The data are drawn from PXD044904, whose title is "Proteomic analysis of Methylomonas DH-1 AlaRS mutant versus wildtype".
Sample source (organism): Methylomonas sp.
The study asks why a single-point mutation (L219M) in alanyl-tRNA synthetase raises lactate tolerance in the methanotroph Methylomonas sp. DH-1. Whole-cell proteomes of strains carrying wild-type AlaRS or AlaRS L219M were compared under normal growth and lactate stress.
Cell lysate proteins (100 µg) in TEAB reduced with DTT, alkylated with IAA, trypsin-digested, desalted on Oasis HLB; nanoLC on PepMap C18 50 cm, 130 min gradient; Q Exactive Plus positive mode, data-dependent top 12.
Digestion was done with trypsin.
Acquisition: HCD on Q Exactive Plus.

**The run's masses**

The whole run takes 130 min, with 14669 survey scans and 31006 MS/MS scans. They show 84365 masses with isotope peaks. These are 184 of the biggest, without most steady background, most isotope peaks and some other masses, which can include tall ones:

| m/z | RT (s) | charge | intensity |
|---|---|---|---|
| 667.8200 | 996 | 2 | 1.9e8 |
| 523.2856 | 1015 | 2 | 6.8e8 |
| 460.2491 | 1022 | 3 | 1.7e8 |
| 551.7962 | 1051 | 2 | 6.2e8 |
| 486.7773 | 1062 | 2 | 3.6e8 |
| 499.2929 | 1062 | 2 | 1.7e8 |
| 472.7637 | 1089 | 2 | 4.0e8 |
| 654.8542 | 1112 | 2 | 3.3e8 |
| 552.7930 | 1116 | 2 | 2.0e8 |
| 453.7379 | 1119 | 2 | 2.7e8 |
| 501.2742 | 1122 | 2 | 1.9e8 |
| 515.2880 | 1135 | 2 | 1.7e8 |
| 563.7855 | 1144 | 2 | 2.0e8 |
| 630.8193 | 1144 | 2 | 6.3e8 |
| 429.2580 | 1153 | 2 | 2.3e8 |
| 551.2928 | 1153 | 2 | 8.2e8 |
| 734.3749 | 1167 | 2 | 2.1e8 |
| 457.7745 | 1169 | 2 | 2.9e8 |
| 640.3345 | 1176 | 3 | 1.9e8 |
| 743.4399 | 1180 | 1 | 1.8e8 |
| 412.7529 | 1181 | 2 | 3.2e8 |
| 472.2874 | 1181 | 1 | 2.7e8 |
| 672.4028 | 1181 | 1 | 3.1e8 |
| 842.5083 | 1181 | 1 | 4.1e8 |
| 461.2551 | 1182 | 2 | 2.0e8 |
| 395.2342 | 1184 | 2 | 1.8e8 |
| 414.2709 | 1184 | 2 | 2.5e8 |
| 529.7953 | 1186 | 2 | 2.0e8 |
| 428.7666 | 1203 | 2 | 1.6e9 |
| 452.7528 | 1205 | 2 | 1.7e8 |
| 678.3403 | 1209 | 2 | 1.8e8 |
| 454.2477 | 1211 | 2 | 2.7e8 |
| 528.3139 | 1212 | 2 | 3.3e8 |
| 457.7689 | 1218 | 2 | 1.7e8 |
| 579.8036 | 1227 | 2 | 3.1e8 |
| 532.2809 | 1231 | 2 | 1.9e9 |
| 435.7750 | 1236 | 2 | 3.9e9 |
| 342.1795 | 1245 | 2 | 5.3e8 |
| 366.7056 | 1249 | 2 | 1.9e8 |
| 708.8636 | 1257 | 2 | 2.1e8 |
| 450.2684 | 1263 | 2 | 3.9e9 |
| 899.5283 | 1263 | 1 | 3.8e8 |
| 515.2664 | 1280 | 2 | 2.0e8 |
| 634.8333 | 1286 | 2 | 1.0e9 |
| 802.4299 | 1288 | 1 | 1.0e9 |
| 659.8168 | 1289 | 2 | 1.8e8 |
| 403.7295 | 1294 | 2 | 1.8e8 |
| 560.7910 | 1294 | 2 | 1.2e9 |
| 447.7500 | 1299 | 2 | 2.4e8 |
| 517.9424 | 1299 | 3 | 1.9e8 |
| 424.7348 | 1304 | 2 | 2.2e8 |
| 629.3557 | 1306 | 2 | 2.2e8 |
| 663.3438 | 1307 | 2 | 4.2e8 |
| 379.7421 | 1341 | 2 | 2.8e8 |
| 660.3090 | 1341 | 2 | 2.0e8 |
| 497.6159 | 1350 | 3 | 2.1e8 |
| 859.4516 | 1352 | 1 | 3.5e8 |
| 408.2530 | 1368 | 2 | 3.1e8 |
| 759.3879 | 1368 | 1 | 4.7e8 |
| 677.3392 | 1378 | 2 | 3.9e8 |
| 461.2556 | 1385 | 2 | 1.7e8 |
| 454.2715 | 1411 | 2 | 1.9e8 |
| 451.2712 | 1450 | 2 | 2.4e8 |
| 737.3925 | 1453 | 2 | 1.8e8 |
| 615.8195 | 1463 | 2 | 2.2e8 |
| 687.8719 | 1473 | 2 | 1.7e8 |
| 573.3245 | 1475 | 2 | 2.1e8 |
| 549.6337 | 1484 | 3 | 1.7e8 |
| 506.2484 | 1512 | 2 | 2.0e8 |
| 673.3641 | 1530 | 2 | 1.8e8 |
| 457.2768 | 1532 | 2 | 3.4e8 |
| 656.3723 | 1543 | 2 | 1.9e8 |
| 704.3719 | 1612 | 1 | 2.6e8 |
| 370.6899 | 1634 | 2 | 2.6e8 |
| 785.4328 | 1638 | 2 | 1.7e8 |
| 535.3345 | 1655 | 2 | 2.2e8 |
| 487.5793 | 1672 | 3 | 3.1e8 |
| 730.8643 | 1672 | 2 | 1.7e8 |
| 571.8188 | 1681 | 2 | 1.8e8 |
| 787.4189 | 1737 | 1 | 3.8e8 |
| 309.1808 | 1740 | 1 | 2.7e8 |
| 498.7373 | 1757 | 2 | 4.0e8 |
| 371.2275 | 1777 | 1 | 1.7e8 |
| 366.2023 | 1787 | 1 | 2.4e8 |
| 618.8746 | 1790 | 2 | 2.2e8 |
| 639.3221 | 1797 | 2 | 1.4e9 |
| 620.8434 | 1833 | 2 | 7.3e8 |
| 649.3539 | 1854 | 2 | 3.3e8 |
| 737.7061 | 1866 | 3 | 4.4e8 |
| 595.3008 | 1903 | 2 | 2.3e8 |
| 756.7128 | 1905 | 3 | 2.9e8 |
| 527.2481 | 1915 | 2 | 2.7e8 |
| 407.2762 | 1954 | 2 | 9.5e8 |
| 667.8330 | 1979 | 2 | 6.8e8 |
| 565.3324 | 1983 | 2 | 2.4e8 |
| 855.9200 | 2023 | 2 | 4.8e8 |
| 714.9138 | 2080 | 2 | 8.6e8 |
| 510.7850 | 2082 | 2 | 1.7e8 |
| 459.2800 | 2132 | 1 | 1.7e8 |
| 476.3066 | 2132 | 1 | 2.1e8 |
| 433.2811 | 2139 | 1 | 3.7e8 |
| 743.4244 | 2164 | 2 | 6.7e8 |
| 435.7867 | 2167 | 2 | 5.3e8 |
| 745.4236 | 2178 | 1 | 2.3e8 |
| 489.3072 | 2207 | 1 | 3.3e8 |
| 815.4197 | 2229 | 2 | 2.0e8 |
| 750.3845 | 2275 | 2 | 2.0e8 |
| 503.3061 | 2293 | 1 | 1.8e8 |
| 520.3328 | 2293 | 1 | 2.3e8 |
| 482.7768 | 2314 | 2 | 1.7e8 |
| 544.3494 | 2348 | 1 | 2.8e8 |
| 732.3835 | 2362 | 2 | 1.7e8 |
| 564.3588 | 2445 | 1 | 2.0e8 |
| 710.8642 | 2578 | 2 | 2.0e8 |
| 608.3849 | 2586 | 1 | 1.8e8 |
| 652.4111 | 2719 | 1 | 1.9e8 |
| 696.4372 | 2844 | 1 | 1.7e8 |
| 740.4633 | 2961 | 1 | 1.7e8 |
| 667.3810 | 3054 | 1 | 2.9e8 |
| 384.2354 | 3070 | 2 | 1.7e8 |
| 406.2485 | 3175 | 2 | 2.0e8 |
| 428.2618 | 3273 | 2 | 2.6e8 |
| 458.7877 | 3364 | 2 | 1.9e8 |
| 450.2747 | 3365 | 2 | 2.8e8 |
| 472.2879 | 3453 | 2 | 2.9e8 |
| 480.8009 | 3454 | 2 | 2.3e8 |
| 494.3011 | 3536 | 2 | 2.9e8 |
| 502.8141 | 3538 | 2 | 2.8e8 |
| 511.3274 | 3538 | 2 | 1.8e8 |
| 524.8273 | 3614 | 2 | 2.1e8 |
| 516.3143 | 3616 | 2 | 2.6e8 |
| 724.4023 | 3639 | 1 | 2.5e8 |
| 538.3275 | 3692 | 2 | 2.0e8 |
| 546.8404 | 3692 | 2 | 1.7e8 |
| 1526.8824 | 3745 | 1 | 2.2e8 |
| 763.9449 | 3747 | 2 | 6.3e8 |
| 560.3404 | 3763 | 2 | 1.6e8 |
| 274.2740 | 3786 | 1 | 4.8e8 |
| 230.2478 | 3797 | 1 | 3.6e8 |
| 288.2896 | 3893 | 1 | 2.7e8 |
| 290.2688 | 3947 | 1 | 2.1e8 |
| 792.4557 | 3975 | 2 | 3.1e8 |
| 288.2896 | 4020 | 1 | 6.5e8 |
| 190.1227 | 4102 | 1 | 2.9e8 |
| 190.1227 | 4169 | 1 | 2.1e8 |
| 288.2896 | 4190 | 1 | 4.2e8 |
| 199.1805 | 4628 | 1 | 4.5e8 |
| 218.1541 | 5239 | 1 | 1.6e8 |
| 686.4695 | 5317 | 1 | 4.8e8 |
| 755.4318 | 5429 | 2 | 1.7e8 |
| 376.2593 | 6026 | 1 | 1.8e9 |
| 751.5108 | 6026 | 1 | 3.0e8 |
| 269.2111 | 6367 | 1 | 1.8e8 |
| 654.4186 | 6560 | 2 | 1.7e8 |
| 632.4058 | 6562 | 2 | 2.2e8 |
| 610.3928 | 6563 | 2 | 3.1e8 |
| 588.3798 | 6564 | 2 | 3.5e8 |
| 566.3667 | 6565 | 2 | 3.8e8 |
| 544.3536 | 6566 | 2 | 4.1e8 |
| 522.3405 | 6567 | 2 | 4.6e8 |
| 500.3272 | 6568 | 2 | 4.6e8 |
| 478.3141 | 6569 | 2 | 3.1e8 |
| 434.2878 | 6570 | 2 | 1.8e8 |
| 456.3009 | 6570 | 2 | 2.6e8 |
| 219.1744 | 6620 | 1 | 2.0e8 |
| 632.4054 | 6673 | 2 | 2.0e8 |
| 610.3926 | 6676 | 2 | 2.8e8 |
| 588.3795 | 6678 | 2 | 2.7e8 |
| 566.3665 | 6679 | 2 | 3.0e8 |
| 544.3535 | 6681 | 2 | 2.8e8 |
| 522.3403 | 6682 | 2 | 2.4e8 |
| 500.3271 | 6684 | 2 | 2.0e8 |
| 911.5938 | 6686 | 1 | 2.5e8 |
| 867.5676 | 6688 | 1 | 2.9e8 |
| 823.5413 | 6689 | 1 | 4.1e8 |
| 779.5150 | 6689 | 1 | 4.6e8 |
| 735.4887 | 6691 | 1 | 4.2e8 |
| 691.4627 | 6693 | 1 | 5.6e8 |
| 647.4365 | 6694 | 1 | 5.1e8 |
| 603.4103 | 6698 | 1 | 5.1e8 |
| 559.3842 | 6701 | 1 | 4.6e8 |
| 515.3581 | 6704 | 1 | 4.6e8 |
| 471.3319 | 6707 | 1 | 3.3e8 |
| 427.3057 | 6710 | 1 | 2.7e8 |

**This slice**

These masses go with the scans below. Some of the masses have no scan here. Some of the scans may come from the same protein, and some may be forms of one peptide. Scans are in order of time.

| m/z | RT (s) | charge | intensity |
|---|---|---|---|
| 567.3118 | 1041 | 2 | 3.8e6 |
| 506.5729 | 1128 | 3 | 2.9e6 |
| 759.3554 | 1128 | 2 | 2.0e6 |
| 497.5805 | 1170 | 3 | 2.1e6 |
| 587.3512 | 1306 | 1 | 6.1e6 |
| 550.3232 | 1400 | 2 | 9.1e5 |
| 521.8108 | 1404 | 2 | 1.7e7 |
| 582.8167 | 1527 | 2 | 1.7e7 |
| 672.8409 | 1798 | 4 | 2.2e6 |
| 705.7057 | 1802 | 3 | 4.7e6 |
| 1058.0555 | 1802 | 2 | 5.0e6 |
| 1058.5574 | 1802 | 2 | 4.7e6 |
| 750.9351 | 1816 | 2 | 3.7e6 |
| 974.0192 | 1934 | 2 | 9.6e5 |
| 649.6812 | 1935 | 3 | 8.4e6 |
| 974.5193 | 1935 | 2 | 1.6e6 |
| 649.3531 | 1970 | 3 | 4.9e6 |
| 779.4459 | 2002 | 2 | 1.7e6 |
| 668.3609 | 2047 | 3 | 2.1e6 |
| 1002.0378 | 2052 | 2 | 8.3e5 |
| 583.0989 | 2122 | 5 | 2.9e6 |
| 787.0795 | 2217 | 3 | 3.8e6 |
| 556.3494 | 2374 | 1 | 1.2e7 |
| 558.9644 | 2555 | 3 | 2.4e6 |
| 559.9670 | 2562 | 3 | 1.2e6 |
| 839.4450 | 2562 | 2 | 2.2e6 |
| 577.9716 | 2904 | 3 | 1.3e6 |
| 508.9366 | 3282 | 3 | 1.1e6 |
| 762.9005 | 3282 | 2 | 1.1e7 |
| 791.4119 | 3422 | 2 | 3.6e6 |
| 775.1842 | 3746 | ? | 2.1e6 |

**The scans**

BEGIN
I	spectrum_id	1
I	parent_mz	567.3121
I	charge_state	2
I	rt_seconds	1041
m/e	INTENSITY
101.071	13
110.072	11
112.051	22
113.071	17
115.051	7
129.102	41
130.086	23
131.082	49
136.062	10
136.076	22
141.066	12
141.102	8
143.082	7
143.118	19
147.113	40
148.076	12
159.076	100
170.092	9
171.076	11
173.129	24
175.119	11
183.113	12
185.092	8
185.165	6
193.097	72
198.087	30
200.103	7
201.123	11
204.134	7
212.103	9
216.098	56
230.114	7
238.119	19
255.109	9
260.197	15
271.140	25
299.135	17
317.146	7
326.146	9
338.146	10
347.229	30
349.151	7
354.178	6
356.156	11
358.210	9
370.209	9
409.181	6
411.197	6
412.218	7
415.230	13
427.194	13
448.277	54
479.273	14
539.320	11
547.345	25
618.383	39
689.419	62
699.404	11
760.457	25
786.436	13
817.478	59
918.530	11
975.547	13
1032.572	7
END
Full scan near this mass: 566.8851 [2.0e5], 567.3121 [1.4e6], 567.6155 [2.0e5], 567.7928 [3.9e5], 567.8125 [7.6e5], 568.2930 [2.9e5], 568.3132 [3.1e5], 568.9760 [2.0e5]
Proposed peptide: TGGTGAAAVTSLK [firm]
Source protein: Glutamate synthase large subunit (A1356_08100, A0A291IKY5, Methylomonas koyamae)
Fragment annotation: internal GG 115.051; y1-18 129.102; y1-17 130.086; a2 131.082; b2-18 141.066; internal AA 143.082; y1 147.113; b2 159.076; internal VT-28 173.129; internal VT-18 183.113; b3-18 198.087; internal GAA 200.103; internal VT 201.123; internal TGA-18 212.103; b3 216.098; internal TGA 230.114; y2 260.197; internal GAAA 271.140; b4-18 299.135; b4 317.146; y3 347.229; b5-18 356.156; b6-18 427.194; y4 448.277; y11-18^2+ 479.273; y5 547.345; y6 618.383; y7 689.419; y8 760.457; y9 817.478; y10 918.530; y11 975.547; y12 1032.572

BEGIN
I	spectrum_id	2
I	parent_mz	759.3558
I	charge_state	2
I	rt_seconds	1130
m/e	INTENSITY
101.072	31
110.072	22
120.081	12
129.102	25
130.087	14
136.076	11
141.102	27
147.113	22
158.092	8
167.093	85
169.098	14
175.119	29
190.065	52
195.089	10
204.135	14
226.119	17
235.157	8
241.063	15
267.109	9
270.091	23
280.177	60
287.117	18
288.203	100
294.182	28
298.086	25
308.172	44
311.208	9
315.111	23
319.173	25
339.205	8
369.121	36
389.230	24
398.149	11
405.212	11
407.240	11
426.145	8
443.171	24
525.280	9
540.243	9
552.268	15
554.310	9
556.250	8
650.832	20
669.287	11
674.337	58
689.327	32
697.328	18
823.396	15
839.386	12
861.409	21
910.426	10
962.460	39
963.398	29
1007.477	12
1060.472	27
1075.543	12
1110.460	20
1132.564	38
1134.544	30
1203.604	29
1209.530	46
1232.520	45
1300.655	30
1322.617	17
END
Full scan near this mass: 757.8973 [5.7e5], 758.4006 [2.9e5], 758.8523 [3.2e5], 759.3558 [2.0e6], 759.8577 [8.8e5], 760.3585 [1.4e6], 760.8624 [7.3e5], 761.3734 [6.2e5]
Proposed peptide: [Carbamidomethyl]-C[Carbamidomethyl]PAGLTTAHEEFK [good]
Source protein: Glutamate synthase large subunit (A1356_08100, A0A291IKY5, Methylomonas koyamae)
Fragment annotation: Imm-H 110.072; Imm-F 120.081; y1-18 129.102; y1-17 130.087; y1 147.113; a1 190.065; internal PAG 226.119; a2 287.117; y2 294.182; b2 315.111; internal PAGL 339.205; y3-18 405.212; b4 443.171; y4 552.268; b5 556.250; y12^2+ 650.832; y5 689.327; y7 861.409; y8 962.460; y9 1075.543; y10 1132.564; y11 1203.604; y12 1300.655

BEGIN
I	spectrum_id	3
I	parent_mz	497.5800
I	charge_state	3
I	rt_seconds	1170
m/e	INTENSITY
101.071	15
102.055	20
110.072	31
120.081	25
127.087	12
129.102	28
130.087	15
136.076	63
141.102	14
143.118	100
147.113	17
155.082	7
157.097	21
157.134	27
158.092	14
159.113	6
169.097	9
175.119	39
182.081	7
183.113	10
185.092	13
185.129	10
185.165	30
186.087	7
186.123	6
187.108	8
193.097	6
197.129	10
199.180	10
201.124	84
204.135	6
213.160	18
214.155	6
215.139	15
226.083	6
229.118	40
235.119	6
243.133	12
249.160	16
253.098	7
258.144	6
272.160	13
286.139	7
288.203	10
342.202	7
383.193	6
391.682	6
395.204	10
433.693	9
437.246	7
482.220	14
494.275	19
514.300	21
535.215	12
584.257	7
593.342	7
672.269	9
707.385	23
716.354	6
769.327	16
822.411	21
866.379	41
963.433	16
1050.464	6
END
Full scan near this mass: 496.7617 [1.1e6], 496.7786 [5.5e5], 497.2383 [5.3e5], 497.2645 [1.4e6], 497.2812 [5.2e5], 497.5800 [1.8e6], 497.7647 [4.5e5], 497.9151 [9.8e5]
Proposed peptide: VELVSPPPHHDTY [firm]
Source protein: Glutamate synthase large subunit (A1356_08100, A0A291IKY5, Methylomonas koyamae)
Fragment annotation: Imm-E 102.055; Imm-H 110.072; Imm-Y 136.076; y1 182.081; a2 201.124; b2 229.118; b3 342.202; y7^2+ 433.693; y8^2+ 482.220; y4 535.215; internal PPHHD 584.257; y5 672.269; y6 769.327; y7 866.379; y8 963.433; y9 1050.464

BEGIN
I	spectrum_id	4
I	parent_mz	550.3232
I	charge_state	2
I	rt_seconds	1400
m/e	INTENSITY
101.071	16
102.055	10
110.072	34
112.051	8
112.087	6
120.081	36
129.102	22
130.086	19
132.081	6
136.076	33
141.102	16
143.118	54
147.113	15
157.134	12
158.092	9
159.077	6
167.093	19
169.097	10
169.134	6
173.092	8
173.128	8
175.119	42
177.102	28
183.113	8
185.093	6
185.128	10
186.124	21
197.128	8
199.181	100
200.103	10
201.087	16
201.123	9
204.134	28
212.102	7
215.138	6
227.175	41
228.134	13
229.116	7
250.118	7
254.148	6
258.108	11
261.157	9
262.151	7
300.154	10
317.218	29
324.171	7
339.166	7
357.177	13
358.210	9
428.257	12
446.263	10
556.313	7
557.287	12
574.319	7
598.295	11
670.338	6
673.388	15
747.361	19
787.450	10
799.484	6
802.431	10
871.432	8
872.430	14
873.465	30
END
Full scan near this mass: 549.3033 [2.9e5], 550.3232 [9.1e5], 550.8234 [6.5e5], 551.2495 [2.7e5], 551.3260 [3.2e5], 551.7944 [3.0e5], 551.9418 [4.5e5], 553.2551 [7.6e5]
Proposed peptide: LLAEVQE[Carbamidomethyl]IK [speculative]; or LLAEVQEIK[Carbamidomethyl] [speculative]
The peaks do not settle the modification site.
Source protein: Glutamate synthase large subunit (A1356_08100, A0A291IKY5, Methylomonas koyamae), if the peptide is right
Fragment annotation (best match): Imm-Q 101.071; Imm-E 102.055; y1-18 129.102; y1-17 130.086; y1 147.113; a2 199.181; b2 227.175; internal AEV 300.154; internal EVQ-18 339.166; internal EVQ 357.177; y3 446.263; y4-18 556.313; y4 574.319; y5 673.388; y6 802.431; y7 873.465

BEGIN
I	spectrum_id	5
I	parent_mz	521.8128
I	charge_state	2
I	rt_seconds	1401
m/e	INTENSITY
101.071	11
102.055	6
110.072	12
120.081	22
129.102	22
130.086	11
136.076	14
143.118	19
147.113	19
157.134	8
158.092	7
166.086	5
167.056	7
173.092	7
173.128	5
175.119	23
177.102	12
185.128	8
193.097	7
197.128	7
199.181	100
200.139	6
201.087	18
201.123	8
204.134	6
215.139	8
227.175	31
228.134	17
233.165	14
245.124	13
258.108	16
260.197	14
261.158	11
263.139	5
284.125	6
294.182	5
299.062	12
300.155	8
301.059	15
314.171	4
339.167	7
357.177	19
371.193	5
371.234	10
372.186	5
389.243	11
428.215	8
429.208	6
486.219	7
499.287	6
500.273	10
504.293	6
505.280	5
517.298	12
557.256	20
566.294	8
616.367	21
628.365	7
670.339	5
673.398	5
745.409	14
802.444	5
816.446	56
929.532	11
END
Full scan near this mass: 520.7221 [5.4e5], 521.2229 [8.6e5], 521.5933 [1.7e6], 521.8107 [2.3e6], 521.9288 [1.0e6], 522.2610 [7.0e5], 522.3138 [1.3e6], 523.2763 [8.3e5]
Proposed peptide: LLAEVQEIK [firm]
Source protein: Glutamate synthase large subunit (A1356_08100, A0A291IKY5, Methylomonas koyamae)
Fragment annotation: Imm-Q 101.071; Imm-E 102.055; y1-18 129.102; y1-17 130.086; y1 147.113; internal LA-28 157.134; internal AE-28 173.092; internal LA 185.128; a2 199.181; internal VQ-28 200.139; internal AE 201.087; b2 227.175; internal VQ 228.134; internal QE 258.108; y2 260.197; internal AEV 300.155; internal LAE 314.171; internal EVQ-18 339.167; internal EVQ 357.177; internal QEI 371.193; y3 389.243; internal AEVQ 428.215; internal EVQE 486.219; y4-18 499.287; y4-17 500.273; y4 517.298; y5 616.367; y6 745.409; y7 816.446; y8 929.532

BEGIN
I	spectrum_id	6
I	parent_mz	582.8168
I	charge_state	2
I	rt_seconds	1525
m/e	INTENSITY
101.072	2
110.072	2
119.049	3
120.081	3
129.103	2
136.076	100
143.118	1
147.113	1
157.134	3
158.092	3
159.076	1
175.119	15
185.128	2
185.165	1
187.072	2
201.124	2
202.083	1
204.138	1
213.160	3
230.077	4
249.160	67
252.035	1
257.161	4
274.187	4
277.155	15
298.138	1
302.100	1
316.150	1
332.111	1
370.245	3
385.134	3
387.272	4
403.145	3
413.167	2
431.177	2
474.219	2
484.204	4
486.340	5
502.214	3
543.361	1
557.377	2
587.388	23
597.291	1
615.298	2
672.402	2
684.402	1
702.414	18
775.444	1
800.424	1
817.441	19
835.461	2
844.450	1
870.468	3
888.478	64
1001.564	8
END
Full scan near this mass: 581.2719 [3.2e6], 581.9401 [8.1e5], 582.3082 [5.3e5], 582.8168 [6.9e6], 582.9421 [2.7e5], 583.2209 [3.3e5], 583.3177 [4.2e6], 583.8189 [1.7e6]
Proposed peptide: YLADDTVIVR [firm]
Source protein: Glutamate synthase large subunit (A1356_08100, A0A291IKY5, Methylomonas koyamae)
Fragment annotation: Imm-Y 136.076; internal LA-28 157.134; y1-17 158.092; internal AD-28 159.076; y1 175.119; internal LA 185.128; internal VI-28 185.165; internal AD 187.072; internal TV 201.124; internal VI 213.160; a2 249.160; y2-17 257.161; y2 274.187; b2 277.155; internal DTV-18 298.138; internal ADD 302.100; internal DTV 316.150; internal DDT 332.111; y3-17 370.245; y3 387.272; internal ADDT 403.145; internal DDTV 431.177; y4 486.340; y5 587.388; y6-18 684.402; y6 702.414; y7 817.441; y8-18 870.468; y8 888.478; y9 1001.564

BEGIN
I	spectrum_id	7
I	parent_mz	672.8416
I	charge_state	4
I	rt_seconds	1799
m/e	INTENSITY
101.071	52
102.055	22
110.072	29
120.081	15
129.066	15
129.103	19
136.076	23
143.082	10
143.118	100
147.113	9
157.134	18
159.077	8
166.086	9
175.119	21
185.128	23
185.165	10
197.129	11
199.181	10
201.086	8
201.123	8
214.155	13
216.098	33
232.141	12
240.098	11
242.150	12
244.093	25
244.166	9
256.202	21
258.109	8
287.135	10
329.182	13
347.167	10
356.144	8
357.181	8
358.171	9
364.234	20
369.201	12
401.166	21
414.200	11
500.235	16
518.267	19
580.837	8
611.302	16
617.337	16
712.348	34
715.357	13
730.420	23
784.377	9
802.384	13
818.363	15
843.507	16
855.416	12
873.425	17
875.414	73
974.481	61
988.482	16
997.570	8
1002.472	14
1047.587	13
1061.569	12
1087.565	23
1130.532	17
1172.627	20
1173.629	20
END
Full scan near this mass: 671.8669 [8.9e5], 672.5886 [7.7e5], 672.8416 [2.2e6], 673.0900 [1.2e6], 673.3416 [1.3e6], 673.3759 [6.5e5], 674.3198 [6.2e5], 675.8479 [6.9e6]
Proposed peptide: LLHYGMSAEQIAASQIVYTNQHGR selected as M+1 [firm]
Source protein: Glutamate synthase large subunit (A1356_08100, A0A291IKY5, Methylomonas koyamae)
Fragment annotation: Imm-Q 101.071; Imm-E 102.055; Imm-H 110.072; Imm-Y 136.076; y1 175.119; a2 199.181; y2 232.141; internal ASQ 287.135; internal SQI 329.182; internal AASQ 358.171; b3 364.234; y3 369.201; y5 611.302; y6 712.348; b6 715.357; b7-18 784.377; b7 802.384; b8-18 855.416; b8 873.425; y7 875.414; y8 974.481; b9 1002.472; y9 1087.565; b10 1130.532

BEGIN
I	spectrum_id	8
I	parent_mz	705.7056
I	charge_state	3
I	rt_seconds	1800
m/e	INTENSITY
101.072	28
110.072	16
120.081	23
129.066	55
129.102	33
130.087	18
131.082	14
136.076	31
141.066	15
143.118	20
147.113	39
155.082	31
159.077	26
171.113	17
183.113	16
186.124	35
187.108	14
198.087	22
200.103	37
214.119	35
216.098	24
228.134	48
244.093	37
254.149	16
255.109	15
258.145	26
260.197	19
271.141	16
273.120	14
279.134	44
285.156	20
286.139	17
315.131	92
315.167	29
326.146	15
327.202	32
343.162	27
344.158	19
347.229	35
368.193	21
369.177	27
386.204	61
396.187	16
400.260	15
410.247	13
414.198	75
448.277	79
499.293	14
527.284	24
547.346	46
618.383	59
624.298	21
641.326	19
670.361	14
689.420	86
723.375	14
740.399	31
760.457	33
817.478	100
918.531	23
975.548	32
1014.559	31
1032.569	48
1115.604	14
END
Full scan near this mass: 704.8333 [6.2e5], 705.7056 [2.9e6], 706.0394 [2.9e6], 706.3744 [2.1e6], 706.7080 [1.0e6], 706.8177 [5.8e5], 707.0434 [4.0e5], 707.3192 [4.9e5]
Relative to scan 1, this peptide measures about 981.49 Da heavier. Shared peaks include scan 1's y5, y6, y7, y8, y9, y10, y11 and y12.
Proposed peptide: AGADVINVAGNTGGTGAAAVTSLK [firm]
Source protein: Glutamate synthase large subunit (A1356_08100, A0A291IKY5, Methylomonas koyamae)
Fragment annotation: a2 101.072; b2 129.066; y1-18 129.102; y1-17 130.087; internal TG-28 131.082; internal TG-18 141.066; internal VA-28 143.118; y1 147.113; internal TG 159.077; internal VA 171.113; internal NV-28 186.124; internal NT-18 198.087; b3 200.103; internal NV 214.119; internal NT 216.098; internal IN 228.134; internal GAD 244.093; internal GNT-18 255.109; y2 260.197; internal GAAA 271.141; internal GNT 273.120; internal NVA 285.156; internal ADV 286.139; b4 315.131; internal VIN 327.202; internal GADV 343.162; internal AGNT 344.158; y3 347.229; a5 386.204; b5-18 396.187; b5 414.198; y4 448.277; b6 527.284; y5 547.346; y6 618.383; b7-17 624.298; b7 641.326; y7 689.420; b8 740.399; y8 760.457; y9 817.478; y10 918.531; y11 975.548; y12-18 1014.559; y12 1032.569; y13-18 1115.604

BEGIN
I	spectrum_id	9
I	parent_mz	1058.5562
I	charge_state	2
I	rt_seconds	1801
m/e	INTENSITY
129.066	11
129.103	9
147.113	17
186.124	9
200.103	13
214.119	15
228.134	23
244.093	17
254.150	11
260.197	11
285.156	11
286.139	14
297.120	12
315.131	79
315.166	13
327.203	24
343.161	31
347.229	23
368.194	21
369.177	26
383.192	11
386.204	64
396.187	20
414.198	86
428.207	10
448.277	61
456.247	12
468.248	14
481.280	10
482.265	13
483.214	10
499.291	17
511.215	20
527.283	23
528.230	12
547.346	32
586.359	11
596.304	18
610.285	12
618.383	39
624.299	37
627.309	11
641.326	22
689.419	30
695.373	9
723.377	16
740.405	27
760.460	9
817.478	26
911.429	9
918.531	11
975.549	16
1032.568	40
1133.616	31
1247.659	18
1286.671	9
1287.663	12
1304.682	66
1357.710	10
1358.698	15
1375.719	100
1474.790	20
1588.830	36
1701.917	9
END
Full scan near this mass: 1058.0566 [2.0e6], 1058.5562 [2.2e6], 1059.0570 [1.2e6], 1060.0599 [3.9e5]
Proposed peptide: AGADVINVAGNTGGTGAAAVTSLK selected as M+1 [firm]
Source protein: Glutamate synthase large subunit (A1356_08100, A0A291IKY5, Methylomonas koyamae)
Fragment annotation: b2 129.066; y1-18 129.103; y1 147.113; internal NV-28 186.124; b3 200.103; internal NV 214.119; internal IN 228.134; internal GAD 244.093; y2 260.197; internal NVA 285.156; internal ADV 286.139; b4-18 297.120; b4 315.131; internal VIN 327.203; internal GADV 343.161; y3 347.229; a5 386.204; b5-18 396.187; b5 414.198; y4 448.277; a6 499.291; b6 527.283; y5 547.346; y6 618.383; b7-17 624.299; b7 641.326; y7 689.419; y8 760.460; y9 817.478; y10 918.531; y11 975.549; y12 1032.568; y13 1133.616; y14 1247.659; y15-18 1286.671; y15-17 1287.663; y15 1304.682; y16-18 1357.710; y16-17 1358.698; y16 1375.719; y17 1474.790; y18 1588.830; y19 1701.917

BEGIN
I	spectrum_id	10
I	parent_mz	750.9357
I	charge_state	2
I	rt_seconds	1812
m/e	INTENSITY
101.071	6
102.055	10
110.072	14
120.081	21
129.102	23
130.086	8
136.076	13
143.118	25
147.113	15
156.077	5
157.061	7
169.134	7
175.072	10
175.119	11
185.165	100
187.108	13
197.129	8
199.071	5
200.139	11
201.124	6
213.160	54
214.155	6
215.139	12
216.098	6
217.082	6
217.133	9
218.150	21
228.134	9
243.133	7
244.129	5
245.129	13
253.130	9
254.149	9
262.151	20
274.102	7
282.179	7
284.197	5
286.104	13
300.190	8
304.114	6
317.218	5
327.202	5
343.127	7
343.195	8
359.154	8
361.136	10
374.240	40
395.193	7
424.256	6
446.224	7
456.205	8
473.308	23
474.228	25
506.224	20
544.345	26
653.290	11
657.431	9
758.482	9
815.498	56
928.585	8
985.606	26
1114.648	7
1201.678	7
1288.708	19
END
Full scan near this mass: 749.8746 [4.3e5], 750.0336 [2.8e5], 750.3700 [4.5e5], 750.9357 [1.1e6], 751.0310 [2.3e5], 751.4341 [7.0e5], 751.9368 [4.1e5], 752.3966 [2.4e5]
Proposed peptide: LVSSEGIGTIAVGVAK [firm]
Source protein: Glutamate synthase large subunit (A1356_08100, A0A291IKY5, Methylomonas koyamae)
Fragment annotation: Imm-E 102.055; y1-18 129.102; y1-17 130.086; y1 147.113; internal SS-18 157.061; internal SS 175.072; a2 185.165; internal VS 187.108; internal TI-18 197.129; internal SE-18 199.071; y2-18 200.139; y2-17 201.124; b2 213.160; internal TI 215.139; internal SE 217.082; y2 218.150; internal GIG 228.134; internal SEG 274.102; b3-18 282.179; internal IAV 284.197; internal SSE-18 286.104; b3 300.190; internal SSE 304.114; y3 317.218; internal AVGV 327.202; internal GTIA 343.195; internal SSEG 361.136; y4 374.240; y5 473.308; y6 544.345; y7 657.431; y8 758.482; y9 815.498; y10 928.585; y11 985.606; y12 1114.648; y13 1201.678; y14 1288.708

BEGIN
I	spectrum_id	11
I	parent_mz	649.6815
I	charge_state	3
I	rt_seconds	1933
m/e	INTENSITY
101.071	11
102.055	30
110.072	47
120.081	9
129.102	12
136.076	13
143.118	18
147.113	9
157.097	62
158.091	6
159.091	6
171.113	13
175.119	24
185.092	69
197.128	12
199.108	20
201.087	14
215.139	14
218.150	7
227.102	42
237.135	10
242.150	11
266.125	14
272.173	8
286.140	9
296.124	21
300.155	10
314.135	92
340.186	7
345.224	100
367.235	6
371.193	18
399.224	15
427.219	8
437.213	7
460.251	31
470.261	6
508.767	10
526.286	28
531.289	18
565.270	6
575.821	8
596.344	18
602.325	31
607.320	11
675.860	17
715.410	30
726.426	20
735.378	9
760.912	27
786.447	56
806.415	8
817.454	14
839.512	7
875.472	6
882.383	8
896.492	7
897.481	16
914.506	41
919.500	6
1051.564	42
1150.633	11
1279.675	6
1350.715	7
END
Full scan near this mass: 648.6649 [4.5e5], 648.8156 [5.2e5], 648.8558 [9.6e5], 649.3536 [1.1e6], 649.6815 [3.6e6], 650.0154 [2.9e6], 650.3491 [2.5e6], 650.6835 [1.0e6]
Proposed peptide: SPEIGIAEVHQALAAN[Deamidated]GLR [firm]
Source protein: Glutamate synthase large subunit (A1356_08100, A0A291IKY5, Methylomonas koyamae)
Fragment annotation: Imm-Q 101.071; Imm-E 102.055; Imm-H 110.072; internal IG-28 143.118; a2 157.097; y1-17 158.091; internal IG 171.113; y1 175.119; b2 185.092; internal PE-28 199.108; internal AE 201.087; internal PE 227.102; internal VH 237.135; internal GIA 242.150; internal HQ 266.125; a3 286.140; b3-18 296.124; internal EIG 300.155; b3 314.135; internal PEI 340.186; y3 345.224; internal GIAE 371.193; a4 399.224; b4 427.219; internal AEVH 437.213; y4 460.251; y10^2+ 526.286; y5 531.289; y11^2+ 575.821; y6 602.325; y13^2+ 675.860; y7 715.410; y15^2+ 760.912; y8 786.447; y16^2+ 817.454; y9-17 897.481; y9 914.506; y10 1051.564; y11 1150.633; y12 1279.675; y13 1350.715

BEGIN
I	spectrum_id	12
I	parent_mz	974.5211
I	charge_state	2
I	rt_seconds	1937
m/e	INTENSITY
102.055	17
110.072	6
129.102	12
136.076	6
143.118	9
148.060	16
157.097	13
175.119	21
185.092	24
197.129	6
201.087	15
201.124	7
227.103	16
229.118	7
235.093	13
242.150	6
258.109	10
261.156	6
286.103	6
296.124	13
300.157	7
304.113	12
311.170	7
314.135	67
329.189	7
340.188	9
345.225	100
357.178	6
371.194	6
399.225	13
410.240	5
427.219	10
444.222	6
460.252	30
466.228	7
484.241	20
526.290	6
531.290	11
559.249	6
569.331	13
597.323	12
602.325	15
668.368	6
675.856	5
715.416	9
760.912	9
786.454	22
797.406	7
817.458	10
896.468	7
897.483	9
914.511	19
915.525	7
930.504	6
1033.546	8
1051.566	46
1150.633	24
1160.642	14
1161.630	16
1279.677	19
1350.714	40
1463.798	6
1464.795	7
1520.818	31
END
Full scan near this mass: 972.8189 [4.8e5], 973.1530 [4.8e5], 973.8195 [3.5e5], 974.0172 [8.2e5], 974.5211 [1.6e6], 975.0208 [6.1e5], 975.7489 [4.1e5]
Proposed peptide: SPEIGIAEVHQALAAN[Deamidated]GLR selected as M+1 [good]
Source protein: Glutamate synthase large subunit (A1356_08100, A0A291IKY5, Methylomonas koyamae)
Fragment annotation: Imm-E 102.055; Imm-H 110.072; a2 157.097; y1 175.119; b2 185.092; internal AE 201.087; internal EV-28 201.124; internal PE 227.103; internal EV 229.118; internal GIA 242.150; internal AAN[Deamidated] 258.109; b3-18 296.124; internal EIG 300.157; b3 314.135; internal PEI 340.188; y3 345.225; internal AN[Deamidated]GL 357.178; internal GIAE 371.194; a4 399.225; b4 427.219; y4 460.252; b5-18 466.228; b5 484.241; y10^2+ 526.290; y5 531.290; a6 569.331; b6 597.323; y6 602.325; b7 668.368; y13^2+ 675.856; y7 715.416; y15^2+ 760.912; y8 786.454; b8 797.406; y16^2+ 817.458; b9 896.468; y9-17 897.483; y9 914.511; y18^2+ 930.504; y10 1051.566; y11 1150.633; y12 1279.677; y13 1350.714; y14 1463.798; y14 isotope 1464.795; y15 1520.818

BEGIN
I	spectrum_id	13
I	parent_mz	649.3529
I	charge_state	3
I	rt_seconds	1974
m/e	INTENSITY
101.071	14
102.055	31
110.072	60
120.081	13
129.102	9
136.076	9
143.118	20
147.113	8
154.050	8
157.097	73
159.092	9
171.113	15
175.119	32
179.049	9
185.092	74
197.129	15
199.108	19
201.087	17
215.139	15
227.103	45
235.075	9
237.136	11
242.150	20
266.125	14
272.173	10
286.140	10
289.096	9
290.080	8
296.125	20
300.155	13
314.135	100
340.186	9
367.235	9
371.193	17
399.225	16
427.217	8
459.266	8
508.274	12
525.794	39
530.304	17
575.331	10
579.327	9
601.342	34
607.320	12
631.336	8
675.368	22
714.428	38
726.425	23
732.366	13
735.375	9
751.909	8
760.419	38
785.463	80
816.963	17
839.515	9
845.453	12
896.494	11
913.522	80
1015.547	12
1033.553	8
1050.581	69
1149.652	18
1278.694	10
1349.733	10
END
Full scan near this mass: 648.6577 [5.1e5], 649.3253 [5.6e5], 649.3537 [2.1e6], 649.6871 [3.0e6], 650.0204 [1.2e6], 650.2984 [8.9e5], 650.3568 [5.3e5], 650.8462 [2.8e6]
Relative to scan 11, the neutral mass is about 0.99 Da lighter. The peaks in common include that scan's b2, b3, b4 and y1. Shifted by that mass: scan 11's y4 to 459.266, y5 to 530.304, y6 to 601.342, y7 to 714.428, y8 to 785.463.
Proposed peptide: SPEIGIAEVHQALAANGLR [firm]
Source protein: Glutamate synthase large subunit (A1356_08100, A0A291IKY5, Methylomonas koyamae)
Fragment annotation: Imm-Q 101.071; Imm-E 102.055; Imm-H 110.072; internal IG-28 143.118; a2 157.097; internal IG 171.113; y1 175.119; b2 185.092; internal PE-28 199.108; internal AE 201.087; internal PE 227.103; internal VH 237.136; internal GIA 242.150; internal HQ 266.125; a3 286.140; b3-18 296.125; internal EIG 300.155; b3 314.135; internal PEI 340.186; internal GIAE 371.193; a4 399.225; b4 427.217; y4 459.266; y10^2+ 525.794; y5 530.304; y11^2+ 575.331; y6 601.342; y12-17^2+ 631.336; y13^2+ 675.368; y7 714.428; y15-17^2+ 751.909; y15^2+ 760.419; y8 785.463; y16^2+ 816.963; y9-17 896.494; y9 913.522; y10-17 1033.553; y10 1050.581; y11 1149.652; y12 1278.694; y13 1349.733

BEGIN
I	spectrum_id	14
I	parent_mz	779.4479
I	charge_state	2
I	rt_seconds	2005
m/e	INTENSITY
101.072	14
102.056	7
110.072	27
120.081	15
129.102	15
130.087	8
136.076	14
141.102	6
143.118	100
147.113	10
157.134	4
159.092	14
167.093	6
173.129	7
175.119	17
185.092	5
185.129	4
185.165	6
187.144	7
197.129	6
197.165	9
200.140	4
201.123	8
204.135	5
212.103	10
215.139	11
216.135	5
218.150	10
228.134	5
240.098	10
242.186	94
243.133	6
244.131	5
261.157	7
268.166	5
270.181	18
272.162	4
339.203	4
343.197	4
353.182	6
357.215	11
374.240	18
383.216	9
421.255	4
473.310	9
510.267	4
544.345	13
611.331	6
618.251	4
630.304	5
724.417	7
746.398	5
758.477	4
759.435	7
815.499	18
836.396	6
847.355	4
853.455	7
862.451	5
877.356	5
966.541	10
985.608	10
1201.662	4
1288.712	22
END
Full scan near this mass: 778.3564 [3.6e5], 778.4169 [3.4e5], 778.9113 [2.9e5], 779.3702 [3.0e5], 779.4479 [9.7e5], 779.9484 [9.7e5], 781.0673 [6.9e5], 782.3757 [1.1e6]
Against scan 10, this peptide measures about 57.02 Da heavier. Recurring here: that scan's y2, y4, y5, y6, y8, y9, y11 and y14. Moved by the same mass: scan 10's b2 to 270.181, b3 to 357.215.
Proposed peptide: [Carbamidomethyl]-LVSSEGIGTIAVGVAK [fair]
Source protein: Glutamate synthase large subunit (A1356_08100, A0A291IKY5, Methylomonas koyamae), if the peptide is right
Fragment annotation: Imm-E 102.056; y1-18 129.102; y1-17 130.087; a1 143.118; y1 147.113; internal IA-28 157.134; internal IA 185.129; internal TI-28 187.144; internal TI-18 197.129; y2-18 200.140; y2-17 201.123; internal TI 215.139; y2 218.150; internal GIG 228.134; a2 242.186; b2 270.181; internal IGT 272.162; b3-18 339.203; internal GTIA 343.197; b3 357.215; y4 374.240; y5 473.310; y6 544.345; b6 630.304; y8 758.477; y9 815.499; y11 985.608; y14 1288.712

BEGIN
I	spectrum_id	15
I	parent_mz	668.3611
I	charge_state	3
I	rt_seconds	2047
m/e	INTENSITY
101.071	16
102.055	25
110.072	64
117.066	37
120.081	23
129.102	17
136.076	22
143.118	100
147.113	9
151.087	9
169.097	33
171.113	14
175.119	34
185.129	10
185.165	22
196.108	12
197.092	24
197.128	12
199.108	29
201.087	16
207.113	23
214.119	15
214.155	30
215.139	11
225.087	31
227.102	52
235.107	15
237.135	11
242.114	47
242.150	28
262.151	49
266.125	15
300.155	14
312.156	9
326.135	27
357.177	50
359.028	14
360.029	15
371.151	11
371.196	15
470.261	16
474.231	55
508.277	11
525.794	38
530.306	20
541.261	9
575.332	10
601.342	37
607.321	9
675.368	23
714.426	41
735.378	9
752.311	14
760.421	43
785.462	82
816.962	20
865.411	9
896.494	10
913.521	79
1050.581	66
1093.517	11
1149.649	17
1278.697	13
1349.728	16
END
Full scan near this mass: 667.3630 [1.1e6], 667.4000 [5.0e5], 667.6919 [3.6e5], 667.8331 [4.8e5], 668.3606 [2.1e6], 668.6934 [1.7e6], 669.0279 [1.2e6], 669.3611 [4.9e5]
Proposed peptide: [Carbamidomethyl]-SPEIGIAEVHQALAANGLR [tentative]
Source protein: Glutamate synthase large subunit (A1356_08100, A0A291IKY5, Methylomonas koyamae), if the peptide is right
Fragment annotation: Imm-Q 101.071; Imm-E 102.055; Imm-H 110.072; a1 117.066; internal IG-28 143.118; internal IG 171.113; y1 175.119; internal IA 185.129; internal PE-28 199.108; internal AE 201.087; a2 214.119; internal PE 227.102; internal VH 237.135; b2 242.114; internal GIA 242.150; internal HQ 266.125; internal EIG 300.155; y10^2+ 525.794; y5 530.306; b5 541.261; y11^2+ 575.332; y6 601.342; y13^2+ 675.368; y7 714.426; y15^2+ 760.421; y8 785.462; y16^2+ 816.962; y9-17 896.494; y9 913.521; y10 1050.581; y11 1149.649; y12 1278.697; y13 1349.728

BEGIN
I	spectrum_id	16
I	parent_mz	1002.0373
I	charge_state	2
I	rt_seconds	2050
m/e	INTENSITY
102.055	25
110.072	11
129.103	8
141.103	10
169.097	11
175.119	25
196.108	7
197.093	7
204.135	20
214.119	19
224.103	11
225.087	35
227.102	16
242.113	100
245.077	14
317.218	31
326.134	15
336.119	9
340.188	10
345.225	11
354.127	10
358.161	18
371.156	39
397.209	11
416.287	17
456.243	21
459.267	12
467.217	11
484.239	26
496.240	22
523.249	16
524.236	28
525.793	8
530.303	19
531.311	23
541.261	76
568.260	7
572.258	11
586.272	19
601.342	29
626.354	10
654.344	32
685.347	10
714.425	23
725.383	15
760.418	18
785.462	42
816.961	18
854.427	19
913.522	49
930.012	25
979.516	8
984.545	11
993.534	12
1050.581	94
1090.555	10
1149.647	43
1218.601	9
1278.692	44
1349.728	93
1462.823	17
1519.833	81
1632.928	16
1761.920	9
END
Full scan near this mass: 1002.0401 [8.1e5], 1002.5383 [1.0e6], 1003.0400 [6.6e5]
Compared with scan 13, this peptide measures about 57.02 Da heavier. Recurring here: that scan's y9, y10, y10^2+, y11, y12, y13, y15^2+ and y16^2+. Moved by the same mass: that scan's b2 to 242.113, b3 to 371.156, b4 to 484.239.
Proposed peptide: [Carbamidomethyl]-SPEIGIAEVHQALAANGLR [good]
Source protein: Glutamate synthase large subunit (A1356_08100, A0A291IKY5, Methylomonas koyamae)
Fragment annotation: Imm-E 102.055; Imm-H 110.072; y1 175.119; a2 214.119; b2-18 224.103; internal PE 227.102; b2 242.113; internal PEI 340.188; y3 345.225; b3 371.156; internal PEIG 397.209; a4 456.243; y4 459.267; b4 484.239; b5-18 523.249; y10^2+ 525.793; y5 530.303; b5 541.261; y6 601.342; a6 626.354; b6 654.344; y7 714.425; b7 725.383; y15^2+ 760.418; y8 785.462; y16^2+ 816.961; b8 854.427; y9 913.522; y18^2+ 930.012; y10 1050.581; b10 1090.555; y11 1149.647; b11 1218.601; y12 1278.692; y13 1349.728; y14 1462.823; y15 1519.833; y16 1632.928

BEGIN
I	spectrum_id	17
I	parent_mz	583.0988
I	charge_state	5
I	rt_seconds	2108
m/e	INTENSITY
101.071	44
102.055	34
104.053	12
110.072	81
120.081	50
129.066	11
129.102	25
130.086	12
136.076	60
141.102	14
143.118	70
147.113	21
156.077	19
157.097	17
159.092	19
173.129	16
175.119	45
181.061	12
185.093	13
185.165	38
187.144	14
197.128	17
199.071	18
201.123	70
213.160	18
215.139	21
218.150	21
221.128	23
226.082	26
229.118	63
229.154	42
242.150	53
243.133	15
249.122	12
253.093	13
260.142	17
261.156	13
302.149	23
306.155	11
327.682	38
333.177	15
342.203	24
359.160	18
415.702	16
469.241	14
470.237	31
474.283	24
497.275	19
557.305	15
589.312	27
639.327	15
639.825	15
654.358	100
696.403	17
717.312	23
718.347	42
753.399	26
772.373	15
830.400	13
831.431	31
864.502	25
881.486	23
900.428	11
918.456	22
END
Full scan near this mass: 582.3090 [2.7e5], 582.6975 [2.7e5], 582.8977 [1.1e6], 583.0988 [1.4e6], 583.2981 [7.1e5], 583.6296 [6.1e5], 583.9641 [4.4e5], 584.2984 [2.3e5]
Proposed peptide: VELVSPPPHHDTYSIEDLGQLIHDAK selected as M+1 [good]
Source protein: Glutamate synthase large subunit (A1356_08100, A0A291IKY5, Methylomonas koyamae)
Fragment annotation: Imm-Q 101.071; Imm-E 102.055; Imm-H 110.072; y1-18 129.102; y1-17 130.086; Imm-Y 136.076; y1 147.113; a2 201.123; y2 218.150; b2 229.118; y3 333.177; b3 342.203; y4 470.237; y6 696.403; y8 881.486

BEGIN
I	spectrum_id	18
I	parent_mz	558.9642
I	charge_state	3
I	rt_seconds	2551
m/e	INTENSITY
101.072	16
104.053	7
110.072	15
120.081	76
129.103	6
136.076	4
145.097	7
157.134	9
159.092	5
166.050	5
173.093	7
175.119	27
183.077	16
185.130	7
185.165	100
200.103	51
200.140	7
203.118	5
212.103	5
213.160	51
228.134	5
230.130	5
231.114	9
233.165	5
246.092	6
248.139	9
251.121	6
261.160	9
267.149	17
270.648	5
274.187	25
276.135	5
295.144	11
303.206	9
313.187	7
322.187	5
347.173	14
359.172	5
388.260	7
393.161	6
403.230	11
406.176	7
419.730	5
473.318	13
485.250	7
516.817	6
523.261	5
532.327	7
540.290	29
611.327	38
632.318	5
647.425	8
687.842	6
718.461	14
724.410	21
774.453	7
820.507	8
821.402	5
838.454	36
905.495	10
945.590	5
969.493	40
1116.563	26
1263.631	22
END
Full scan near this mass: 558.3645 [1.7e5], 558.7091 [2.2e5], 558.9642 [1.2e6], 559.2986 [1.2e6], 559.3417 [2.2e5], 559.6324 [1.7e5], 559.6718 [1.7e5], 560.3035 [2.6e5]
Proposed peptide: VLAQFFMNLAHEVR [firm]
Source protein: Glutamate synthase large subunit (A1356_08100, A0A291IKY5, Methylomonas koyamae)
Fragment annotation: Imm-Q 101.072; Imm-M 104.053; Imm-H 110.072; Imm-F 120.081; internal LA-28 157.134; y1 175.119; internal LA 185.130; a2 185.165; internal AQ 200.103; internal NL-28 200.140; b2 213.160; internal NL 228.134; internal MN 246.092; internal QF-28 248.139; internal FF-28 267.149; y4^2+ 270.648; y2 274.187; internal QF 276.135; internal FF 295.144; internal LAQ 313.187; internal LAH 322.187; internal AQF 347.173; internal MNL 359.172; internal FMN 393.161; y3 403.230; y7^2+ 419.730; y8^2+ 485.250; y4-17 523.261; y4 540.290; y5 611.327; y10^2+ 632.318; y6 724.410; y7 838.454; y8 969.493; y9 1116.563; y10 1263.631

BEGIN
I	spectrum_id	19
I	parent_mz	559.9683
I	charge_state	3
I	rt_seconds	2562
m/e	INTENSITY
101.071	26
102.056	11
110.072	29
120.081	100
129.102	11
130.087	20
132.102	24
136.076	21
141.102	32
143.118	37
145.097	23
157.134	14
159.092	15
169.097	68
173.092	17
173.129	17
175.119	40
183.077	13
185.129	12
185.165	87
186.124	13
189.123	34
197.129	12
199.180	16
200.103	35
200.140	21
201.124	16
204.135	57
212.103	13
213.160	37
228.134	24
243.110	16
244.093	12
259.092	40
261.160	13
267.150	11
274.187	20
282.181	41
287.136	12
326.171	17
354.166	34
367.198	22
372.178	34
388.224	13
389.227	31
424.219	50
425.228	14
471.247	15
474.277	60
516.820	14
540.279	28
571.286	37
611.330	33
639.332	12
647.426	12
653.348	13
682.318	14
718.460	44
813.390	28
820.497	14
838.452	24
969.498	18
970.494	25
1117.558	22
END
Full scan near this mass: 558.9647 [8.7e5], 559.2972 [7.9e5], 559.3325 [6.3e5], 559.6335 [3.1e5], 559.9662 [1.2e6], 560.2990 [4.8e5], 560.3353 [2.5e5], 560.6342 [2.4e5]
Proposed peptide: VLAQFFMNLAHEVR selected as M+3 [good]
Source protein: Glutamate synthase large subunit (A1356_08100, A0A291IKY5, Methylomonas koyamae)
Fragment annotation: Imm-Q 101.071; Imm-E 102.056; Imm-H 110.072; Imm-F 120.081; y1 175.119; a2 185.165; b2 213.160; y2 274.187; y5 611.330; y7 838.452; y8 969.498; y8 isotope 970.494

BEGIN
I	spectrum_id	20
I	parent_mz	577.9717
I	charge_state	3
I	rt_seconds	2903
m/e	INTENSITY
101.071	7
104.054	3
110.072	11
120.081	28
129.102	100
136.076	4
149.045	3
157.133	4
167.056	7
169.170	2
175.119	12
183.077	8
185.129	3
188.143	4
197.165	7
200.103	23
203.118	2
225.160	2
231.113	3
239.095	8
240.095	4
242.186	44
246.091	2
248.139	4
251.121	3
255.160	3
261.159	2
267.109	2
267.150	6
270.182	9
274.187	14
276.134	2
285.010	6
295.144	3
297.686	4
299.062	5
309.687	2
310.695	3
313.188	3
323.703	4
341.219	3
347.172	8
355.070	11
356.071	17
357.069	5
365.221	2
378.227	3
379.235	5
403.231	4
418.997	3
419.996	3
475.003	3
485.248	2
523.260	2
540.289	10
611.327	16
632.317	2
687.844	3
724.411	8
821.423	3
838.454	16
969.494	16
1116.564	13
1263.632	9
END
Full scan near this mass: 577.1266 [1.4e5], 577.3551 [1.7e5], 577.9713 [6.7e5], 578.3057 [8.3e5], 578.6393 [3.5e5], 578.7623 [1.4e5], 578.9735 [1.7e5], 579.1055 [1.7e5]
Against scan 18, this peptide measures about 57.02 Da heavier. Recurring here: scan 18's y5, y6, y7, y8, y8^2+, y9, y10 and y10^2+. Moved by the same mass: scan 18's b2 to 270.182.
Proposed peptide: [Carbamidomethyl]-VLAQFFMNLAHEVR [fair]
Source protein: Glutamate synthase large subunit (A1356_08100, A0A291IKY5, Methylomonas koyamae), if the peptide is right
Fragment annotation: Imm-Q 101.071; Imm-M 104.054; Imm-H 110.072; Imm-F 120.081; a1 129.102; internal LA-28 157.133; y1 175.119; internal LA 185.129; internal AQ 200.103; a2 242.186; internal MN 246.091; internal QF-28 248.139; internal HE 267.109; internal FF-28 267.150; b2 270.182; y2 274.187; internal QF 276.134; internal FF 295.144; internal LAQ 313.188; b3 341.219; internal AQF 347.172; y3 403.231; y8^2+ 485.248; y4-17 523.260; y4 540.289; y5 611.327; y10^2+ 632.317; y6 724.411; y7-17 821.423; y7 838.454; y8 969.494; y9 1116.564; y10 1263.632

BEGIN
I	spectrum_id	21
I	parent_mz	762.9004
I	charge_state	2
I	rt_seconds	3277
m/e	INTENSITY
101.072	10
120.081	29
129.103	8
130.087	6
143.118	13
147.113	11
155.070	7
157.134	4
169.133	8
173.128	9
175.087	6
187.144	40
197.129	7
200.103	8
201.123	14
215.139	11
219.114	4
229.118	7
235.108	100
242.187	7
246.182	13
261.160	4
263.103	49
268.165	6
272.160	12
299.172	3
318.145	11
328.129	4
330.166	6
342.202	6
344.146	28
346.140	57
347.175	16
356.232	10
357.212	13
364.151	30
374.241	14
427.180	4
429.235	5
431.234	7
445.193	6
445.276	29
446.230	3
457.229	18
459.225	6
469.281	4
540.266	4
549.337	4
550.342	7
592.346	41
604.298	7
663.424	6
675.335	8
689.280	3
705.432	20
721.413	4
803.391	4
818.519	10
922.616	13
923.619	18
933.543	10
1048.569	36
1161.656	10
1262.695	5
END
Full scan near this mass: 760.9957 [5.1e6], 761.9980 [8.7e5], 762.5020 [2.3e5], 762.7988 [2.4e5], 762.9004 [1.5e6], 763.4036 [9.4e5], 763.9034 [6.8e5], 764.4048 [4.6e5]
Proposed peptide: DFTIDDLIFAQVK [firm]
Source protein: Glutamate synthase large subunit (A1356_08100, A0A291IKY5, Methylomonas koyamae)
Fragment annotation: Imm-Q 101.072; Imm-F 120.081; y1-18 129.103; y1-17 130.087; y1 147.113; internal TI-28 187.144; internal TI-18 197.129; internal AQ 200.103; internal ID-28 201.123; internal TI 215.139; internal FA 219.114; internal ID 229.118; a2 235.108; y2 246.182; internal IF 261.160; b2 263.103; internal AQV 299.172; internal TID 330.166; internal DLI 342.202; internal IDD 344.146; b3-18 346.140; y3-18 356.232; y3-17 357.212; b3 364.151; y3 374.241; internal TIDD 445.193; y4 445.276; internal IDDL 457.229; b4-18 459.225; y5 592.346; b6-18 689.280; y6 705.432; y7 818.519; y8 933.543; y9 1048.569; y10 1161.656; y11 1262.695

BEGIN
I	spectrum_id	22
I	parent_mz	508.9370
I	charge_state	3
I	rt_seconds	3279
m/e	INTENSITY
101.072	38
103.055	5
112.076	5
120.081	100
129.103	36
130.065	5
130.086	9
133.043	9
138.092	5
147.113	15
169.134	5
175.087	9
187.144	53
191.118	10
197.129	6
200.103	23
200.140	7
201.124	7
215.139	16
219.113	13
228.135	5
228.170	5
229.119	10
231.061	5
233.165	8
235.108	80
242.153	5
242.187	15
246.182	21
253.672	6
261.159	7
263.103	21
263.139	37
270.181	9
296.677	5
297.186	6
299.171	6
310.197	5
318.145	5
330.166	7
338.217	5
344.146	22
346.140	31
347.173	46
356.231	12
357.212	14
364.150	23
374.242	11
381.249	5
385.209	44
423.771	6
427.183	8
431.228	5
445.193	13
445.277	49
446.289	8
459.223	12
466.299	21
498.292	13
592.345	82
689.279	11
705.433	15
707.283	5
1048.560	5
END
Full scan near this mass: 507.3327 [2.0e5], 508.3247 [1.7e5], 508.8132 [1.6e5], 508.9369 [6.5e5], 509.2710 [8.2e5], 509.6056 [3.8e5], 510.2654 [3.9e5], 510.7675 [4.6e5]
Same neutral mass as scan 21, in a different charge state and at about the same time. The peaks in common include scan 21's b3, y1, y2, y3, y4, y5, y6 and y9.
Proposed peptide: DFTIDDLIFAQVK [firm]
Source protein: Glutamate synthase large subunit (A1356_08100, A0A291IKY5, Methylomonas koyamae)
Fragment annotation: Imm-Q 101.072; Imm-F 120.081; y1-18 129.103; y1-17 130.086; y1 147.113; internal TI-28 187.144; internal FA-28 191.118; internal TI-18 197.129; internal AQ 200.103; internal QV-28 200.140; internal ID-28 201.124; internal TI 215.139; internal FA 219.113; internal QV 228.135; y2-18 228.170; internal ID 229.119; internal DD 231.061; internal IF-28 233.165; a2 235.108; y2 246.182; internal IF 261.159; b2 263.103; y5^2+ 296.677; internal AQV 299.171; internal TID 330.166; internal IDD 344.146; b3-18 346.140; internal FAQ 347.173; y3-18 356.231; y3-17 357.212; b3 364.150; y3 374.242; internal TIDD 445.193; y4 445.277; b4-18 459.223; y5 592.345; b6-18 689.279; y6 705.433; b6 707.283; y9 1048.560

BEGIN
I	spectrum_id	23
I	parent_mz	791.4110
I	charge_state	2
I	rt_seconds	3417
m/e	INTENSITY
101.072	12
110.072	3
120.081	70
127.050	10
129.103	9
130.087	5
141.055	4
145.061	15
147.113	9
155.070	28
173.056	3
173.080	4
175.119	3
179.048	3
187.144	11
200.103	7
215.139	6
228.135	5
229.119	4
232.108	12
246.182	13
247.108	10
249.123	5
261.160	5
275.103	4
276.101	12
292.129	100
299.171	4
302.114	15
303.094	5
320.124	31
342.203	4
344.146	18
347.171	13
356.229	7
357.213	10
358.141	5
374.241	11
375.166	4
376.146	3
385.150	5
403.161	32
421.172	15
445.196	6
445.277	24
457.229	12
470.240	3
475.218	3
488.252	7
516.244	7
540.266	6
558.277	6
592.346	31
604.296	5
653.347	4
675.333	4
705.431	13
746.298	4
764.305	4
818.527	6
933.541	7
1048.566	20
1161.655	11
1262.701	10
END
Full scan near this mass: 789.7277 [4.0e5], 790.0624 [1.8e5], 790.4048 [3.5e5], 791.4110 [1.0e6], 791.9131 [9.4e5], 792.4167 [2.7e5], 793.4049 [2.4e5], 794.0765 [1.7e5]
Against scan 22, this peptide measures about 57.02 Da heavier. Shared peaks include scan 22's y1, y2, y3, y4, y5, y6 and y9. Shifted by that mass: that scan's b2 to 320.124, b3 to 421.172, b6 to 764.305.
Proposed peptide: [Carbamidomethyl]-DFTIDDLIFAQVK [fair]; or D[Carbamidomethyl]FTIDDLIFAQVK [speculative]
The peaks do not settle the modification site.
Source protein: Glutamate synthase large subunit (A1356_08100, A0A291IKY5, Methylomonas koyamae)
Fragment annotation (best match): Imm-Q 101.072; Imm-F 120.081; y1-18 129.103; y1-17 130.087; a1 145.061; y1 147.113; b1 173.056; internal TI-28 187.144; internal AQ 200.103; internal TI 215.139; internal QV 228.135; internal ID 229.119; y2 246.182; internal FT 249.123; internal IF 261.160; a2 292.129; internal AQV 299.171; b2-18 302.114; b2 320.124; internal DLI 342.203; internal IDD 344.146; internal FAQ 347.171; y3-18 356.229; y3-17 357.213; y3 374.241; b3-18 403.161; b3 421.172; internal TIDD 445.196; y4 445.277; internal IDDL 457.229; b4-18 516.244; y5 592.346; y6 705.431; b6-18 746.298; b6 764.305; y8 933.541; y9 1048.566; y10 1161.655; y11 1262.701

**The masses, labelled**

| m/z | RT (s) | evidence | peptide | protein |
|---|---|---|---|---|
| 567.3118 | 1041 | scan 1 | TGGTGAAAVTSLK | Glutamate synthase large subunit (A0A291IKY5) |
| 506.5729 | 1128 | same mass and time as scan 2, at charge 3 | [Carbamidomethyl]-C[Carbamidomethyl]PAGLTTAHEEFK | Glutamate synthase large subunit (A0A291IKY5) |
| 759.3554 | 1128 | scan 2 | [Carbamidomethyl]-C[Carbamidomethyl]PAGLTTAHEEFK | Glutamate synthase large subunit (A0A291IKY5) |
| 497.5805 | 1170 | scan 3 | VELVSPPPHHDTY | Glutamate synthase large subunit (A0A291IKY5) |
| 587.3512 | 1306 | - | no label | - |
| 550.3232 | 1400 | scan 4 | LLAEVQE[Carbamidomethyl]IK (only a guess) | Glutamate synthase large subunit (A0A291IKY5), if the peptide is right |
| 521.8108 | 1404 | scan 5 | LLAEVQEIK | Glutamate synthase large subunit (A0A291IKY5) |
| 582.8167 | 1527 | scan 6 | YLADDTVIVR | Glutamate synthase large subunit (A0A291IKY5) |
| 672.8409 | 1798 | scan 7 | LLHYGMSAEQIAASQIVYTNQHGR selected as M+1 | Glutamate synthase large subunit (A0A291IKY5) |
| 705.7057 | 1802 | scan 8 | AGADVINVAGNTGGTGAAAVTSLK | Glutamate synthase large subunit (A0A291IKY5) |
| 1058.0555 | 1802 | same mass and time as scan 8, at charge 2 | AGADVINVAGNTGGTGAAAVTSLK | Glutamate synthase large subunit (A0A291IKY5) |
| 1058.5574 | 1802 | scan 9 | AGADVINVAGNTGGTGAAAVTSLK selected as M+1 | Glutamate synthase large subunit (A0A291IKY5) |
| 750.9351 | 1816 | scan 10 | LVSSEGIGTIAVGVAK | Glutamate synthase large subunit (A0A291IKY5) |
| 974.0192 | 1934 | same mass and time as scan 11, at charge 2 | SPEIGIAEVHQALAAN[Deamidated]GLR | Glutamate synthase large subunit (A0A291IKY5) |
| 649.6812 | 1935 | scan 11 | SPEIGIAEVHQALAAN[Deamidated]GLR | Glutamate synthase large subunit (A0A291IKY5) |
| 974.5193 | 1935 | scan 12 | SPEIGIAEVHQALAAN[Deamidated]GLR selected as M+1 | Glutamate synthase large subunit (A0A291IKY5) |
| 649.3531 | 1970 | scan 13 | SPEIGIAEVHQALAANGLR | Glutamate synthase large subunit (A0A291IKY5) |
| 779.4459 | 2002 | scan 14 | [Carbamidomethyl]-LVSSEGIGTIAVGVAK (uncertain) | Glutamate synthase large subunit (A0A291IKY5), if the peptide is right |
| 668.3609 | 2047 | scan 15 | [Carbamidomethyl]-SPEIGIAEVHQALAANGLR (only a guess) | Glutamate synthase large subunit (A0A291IKY5), if the peptide is right |
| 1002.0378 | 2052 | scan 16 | [Carbamidomethyl]-SPEIGIAEVHQALAANGLR | Glutamate synthase large subunit (A0A291IKY5) |
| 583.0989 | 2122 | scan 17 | VELVSPPPHHDTYSIEDLGQLIHDAK selected as M+1 | Glutamate synthase large subunit (A0A291IKY5) |
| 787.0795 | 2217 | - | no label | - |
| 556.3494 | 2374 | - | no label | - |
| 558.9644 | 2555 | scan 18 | VLAQFFMNLAHEVR | Glutamate synthase large subunit (A0A291IKY5) |
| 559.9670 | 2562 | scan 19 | VLAQFFMNLAHEVR selected as M+3 | Glutamate synthase large subunit (A0A291IKY5) |
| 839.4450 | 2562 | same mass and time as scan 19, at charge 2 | VLAQFFMNLAHEVR selected as M+3 | Glutamate synthase large subunit (A0A291IKY5) |
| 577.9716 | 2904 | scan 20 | [Carbamidomethyl]-VLAQFFMNLAHEVR (uncertain) | Glutamate synthase large subunit (A0A291IKY5), if the peptide is right |
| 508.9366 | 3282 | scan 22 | DFTIDDLIFAQVK | Glutamate synthase large subunit (A0A291IKY5) |
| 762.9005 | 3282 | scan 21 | DFTIDDLIFAQVK | Glutamate synthase large subunit (A0A291IKY5) |
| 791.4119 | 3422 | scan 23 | [Carbamidomethyl]-DFTIDDLIFAQVK (site uncertain) | Glutamate synthase large subunit (A0A291IKY5) |
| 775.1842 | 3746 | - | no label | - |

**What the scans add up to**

- Scans 1, 2, 3, 5, 6, 7, 8, 9, 10, 11, 12, 13, 16, 17, 18, 19, 21, 22 and 23: 12 peptides of Glutamate synthase large subunit (A1356_08100, A0A291IKY5, Methylomonas koyamae). These scans cover residues 1110-1135, 1145-1184, 1189-1207, 1257-1269, 1274-1287, 1325-1333, 1343-1355, 1393-1416 and 1418-1427 of its 1827 residues. Scans 4, 14, 15 and 20 may belong here too.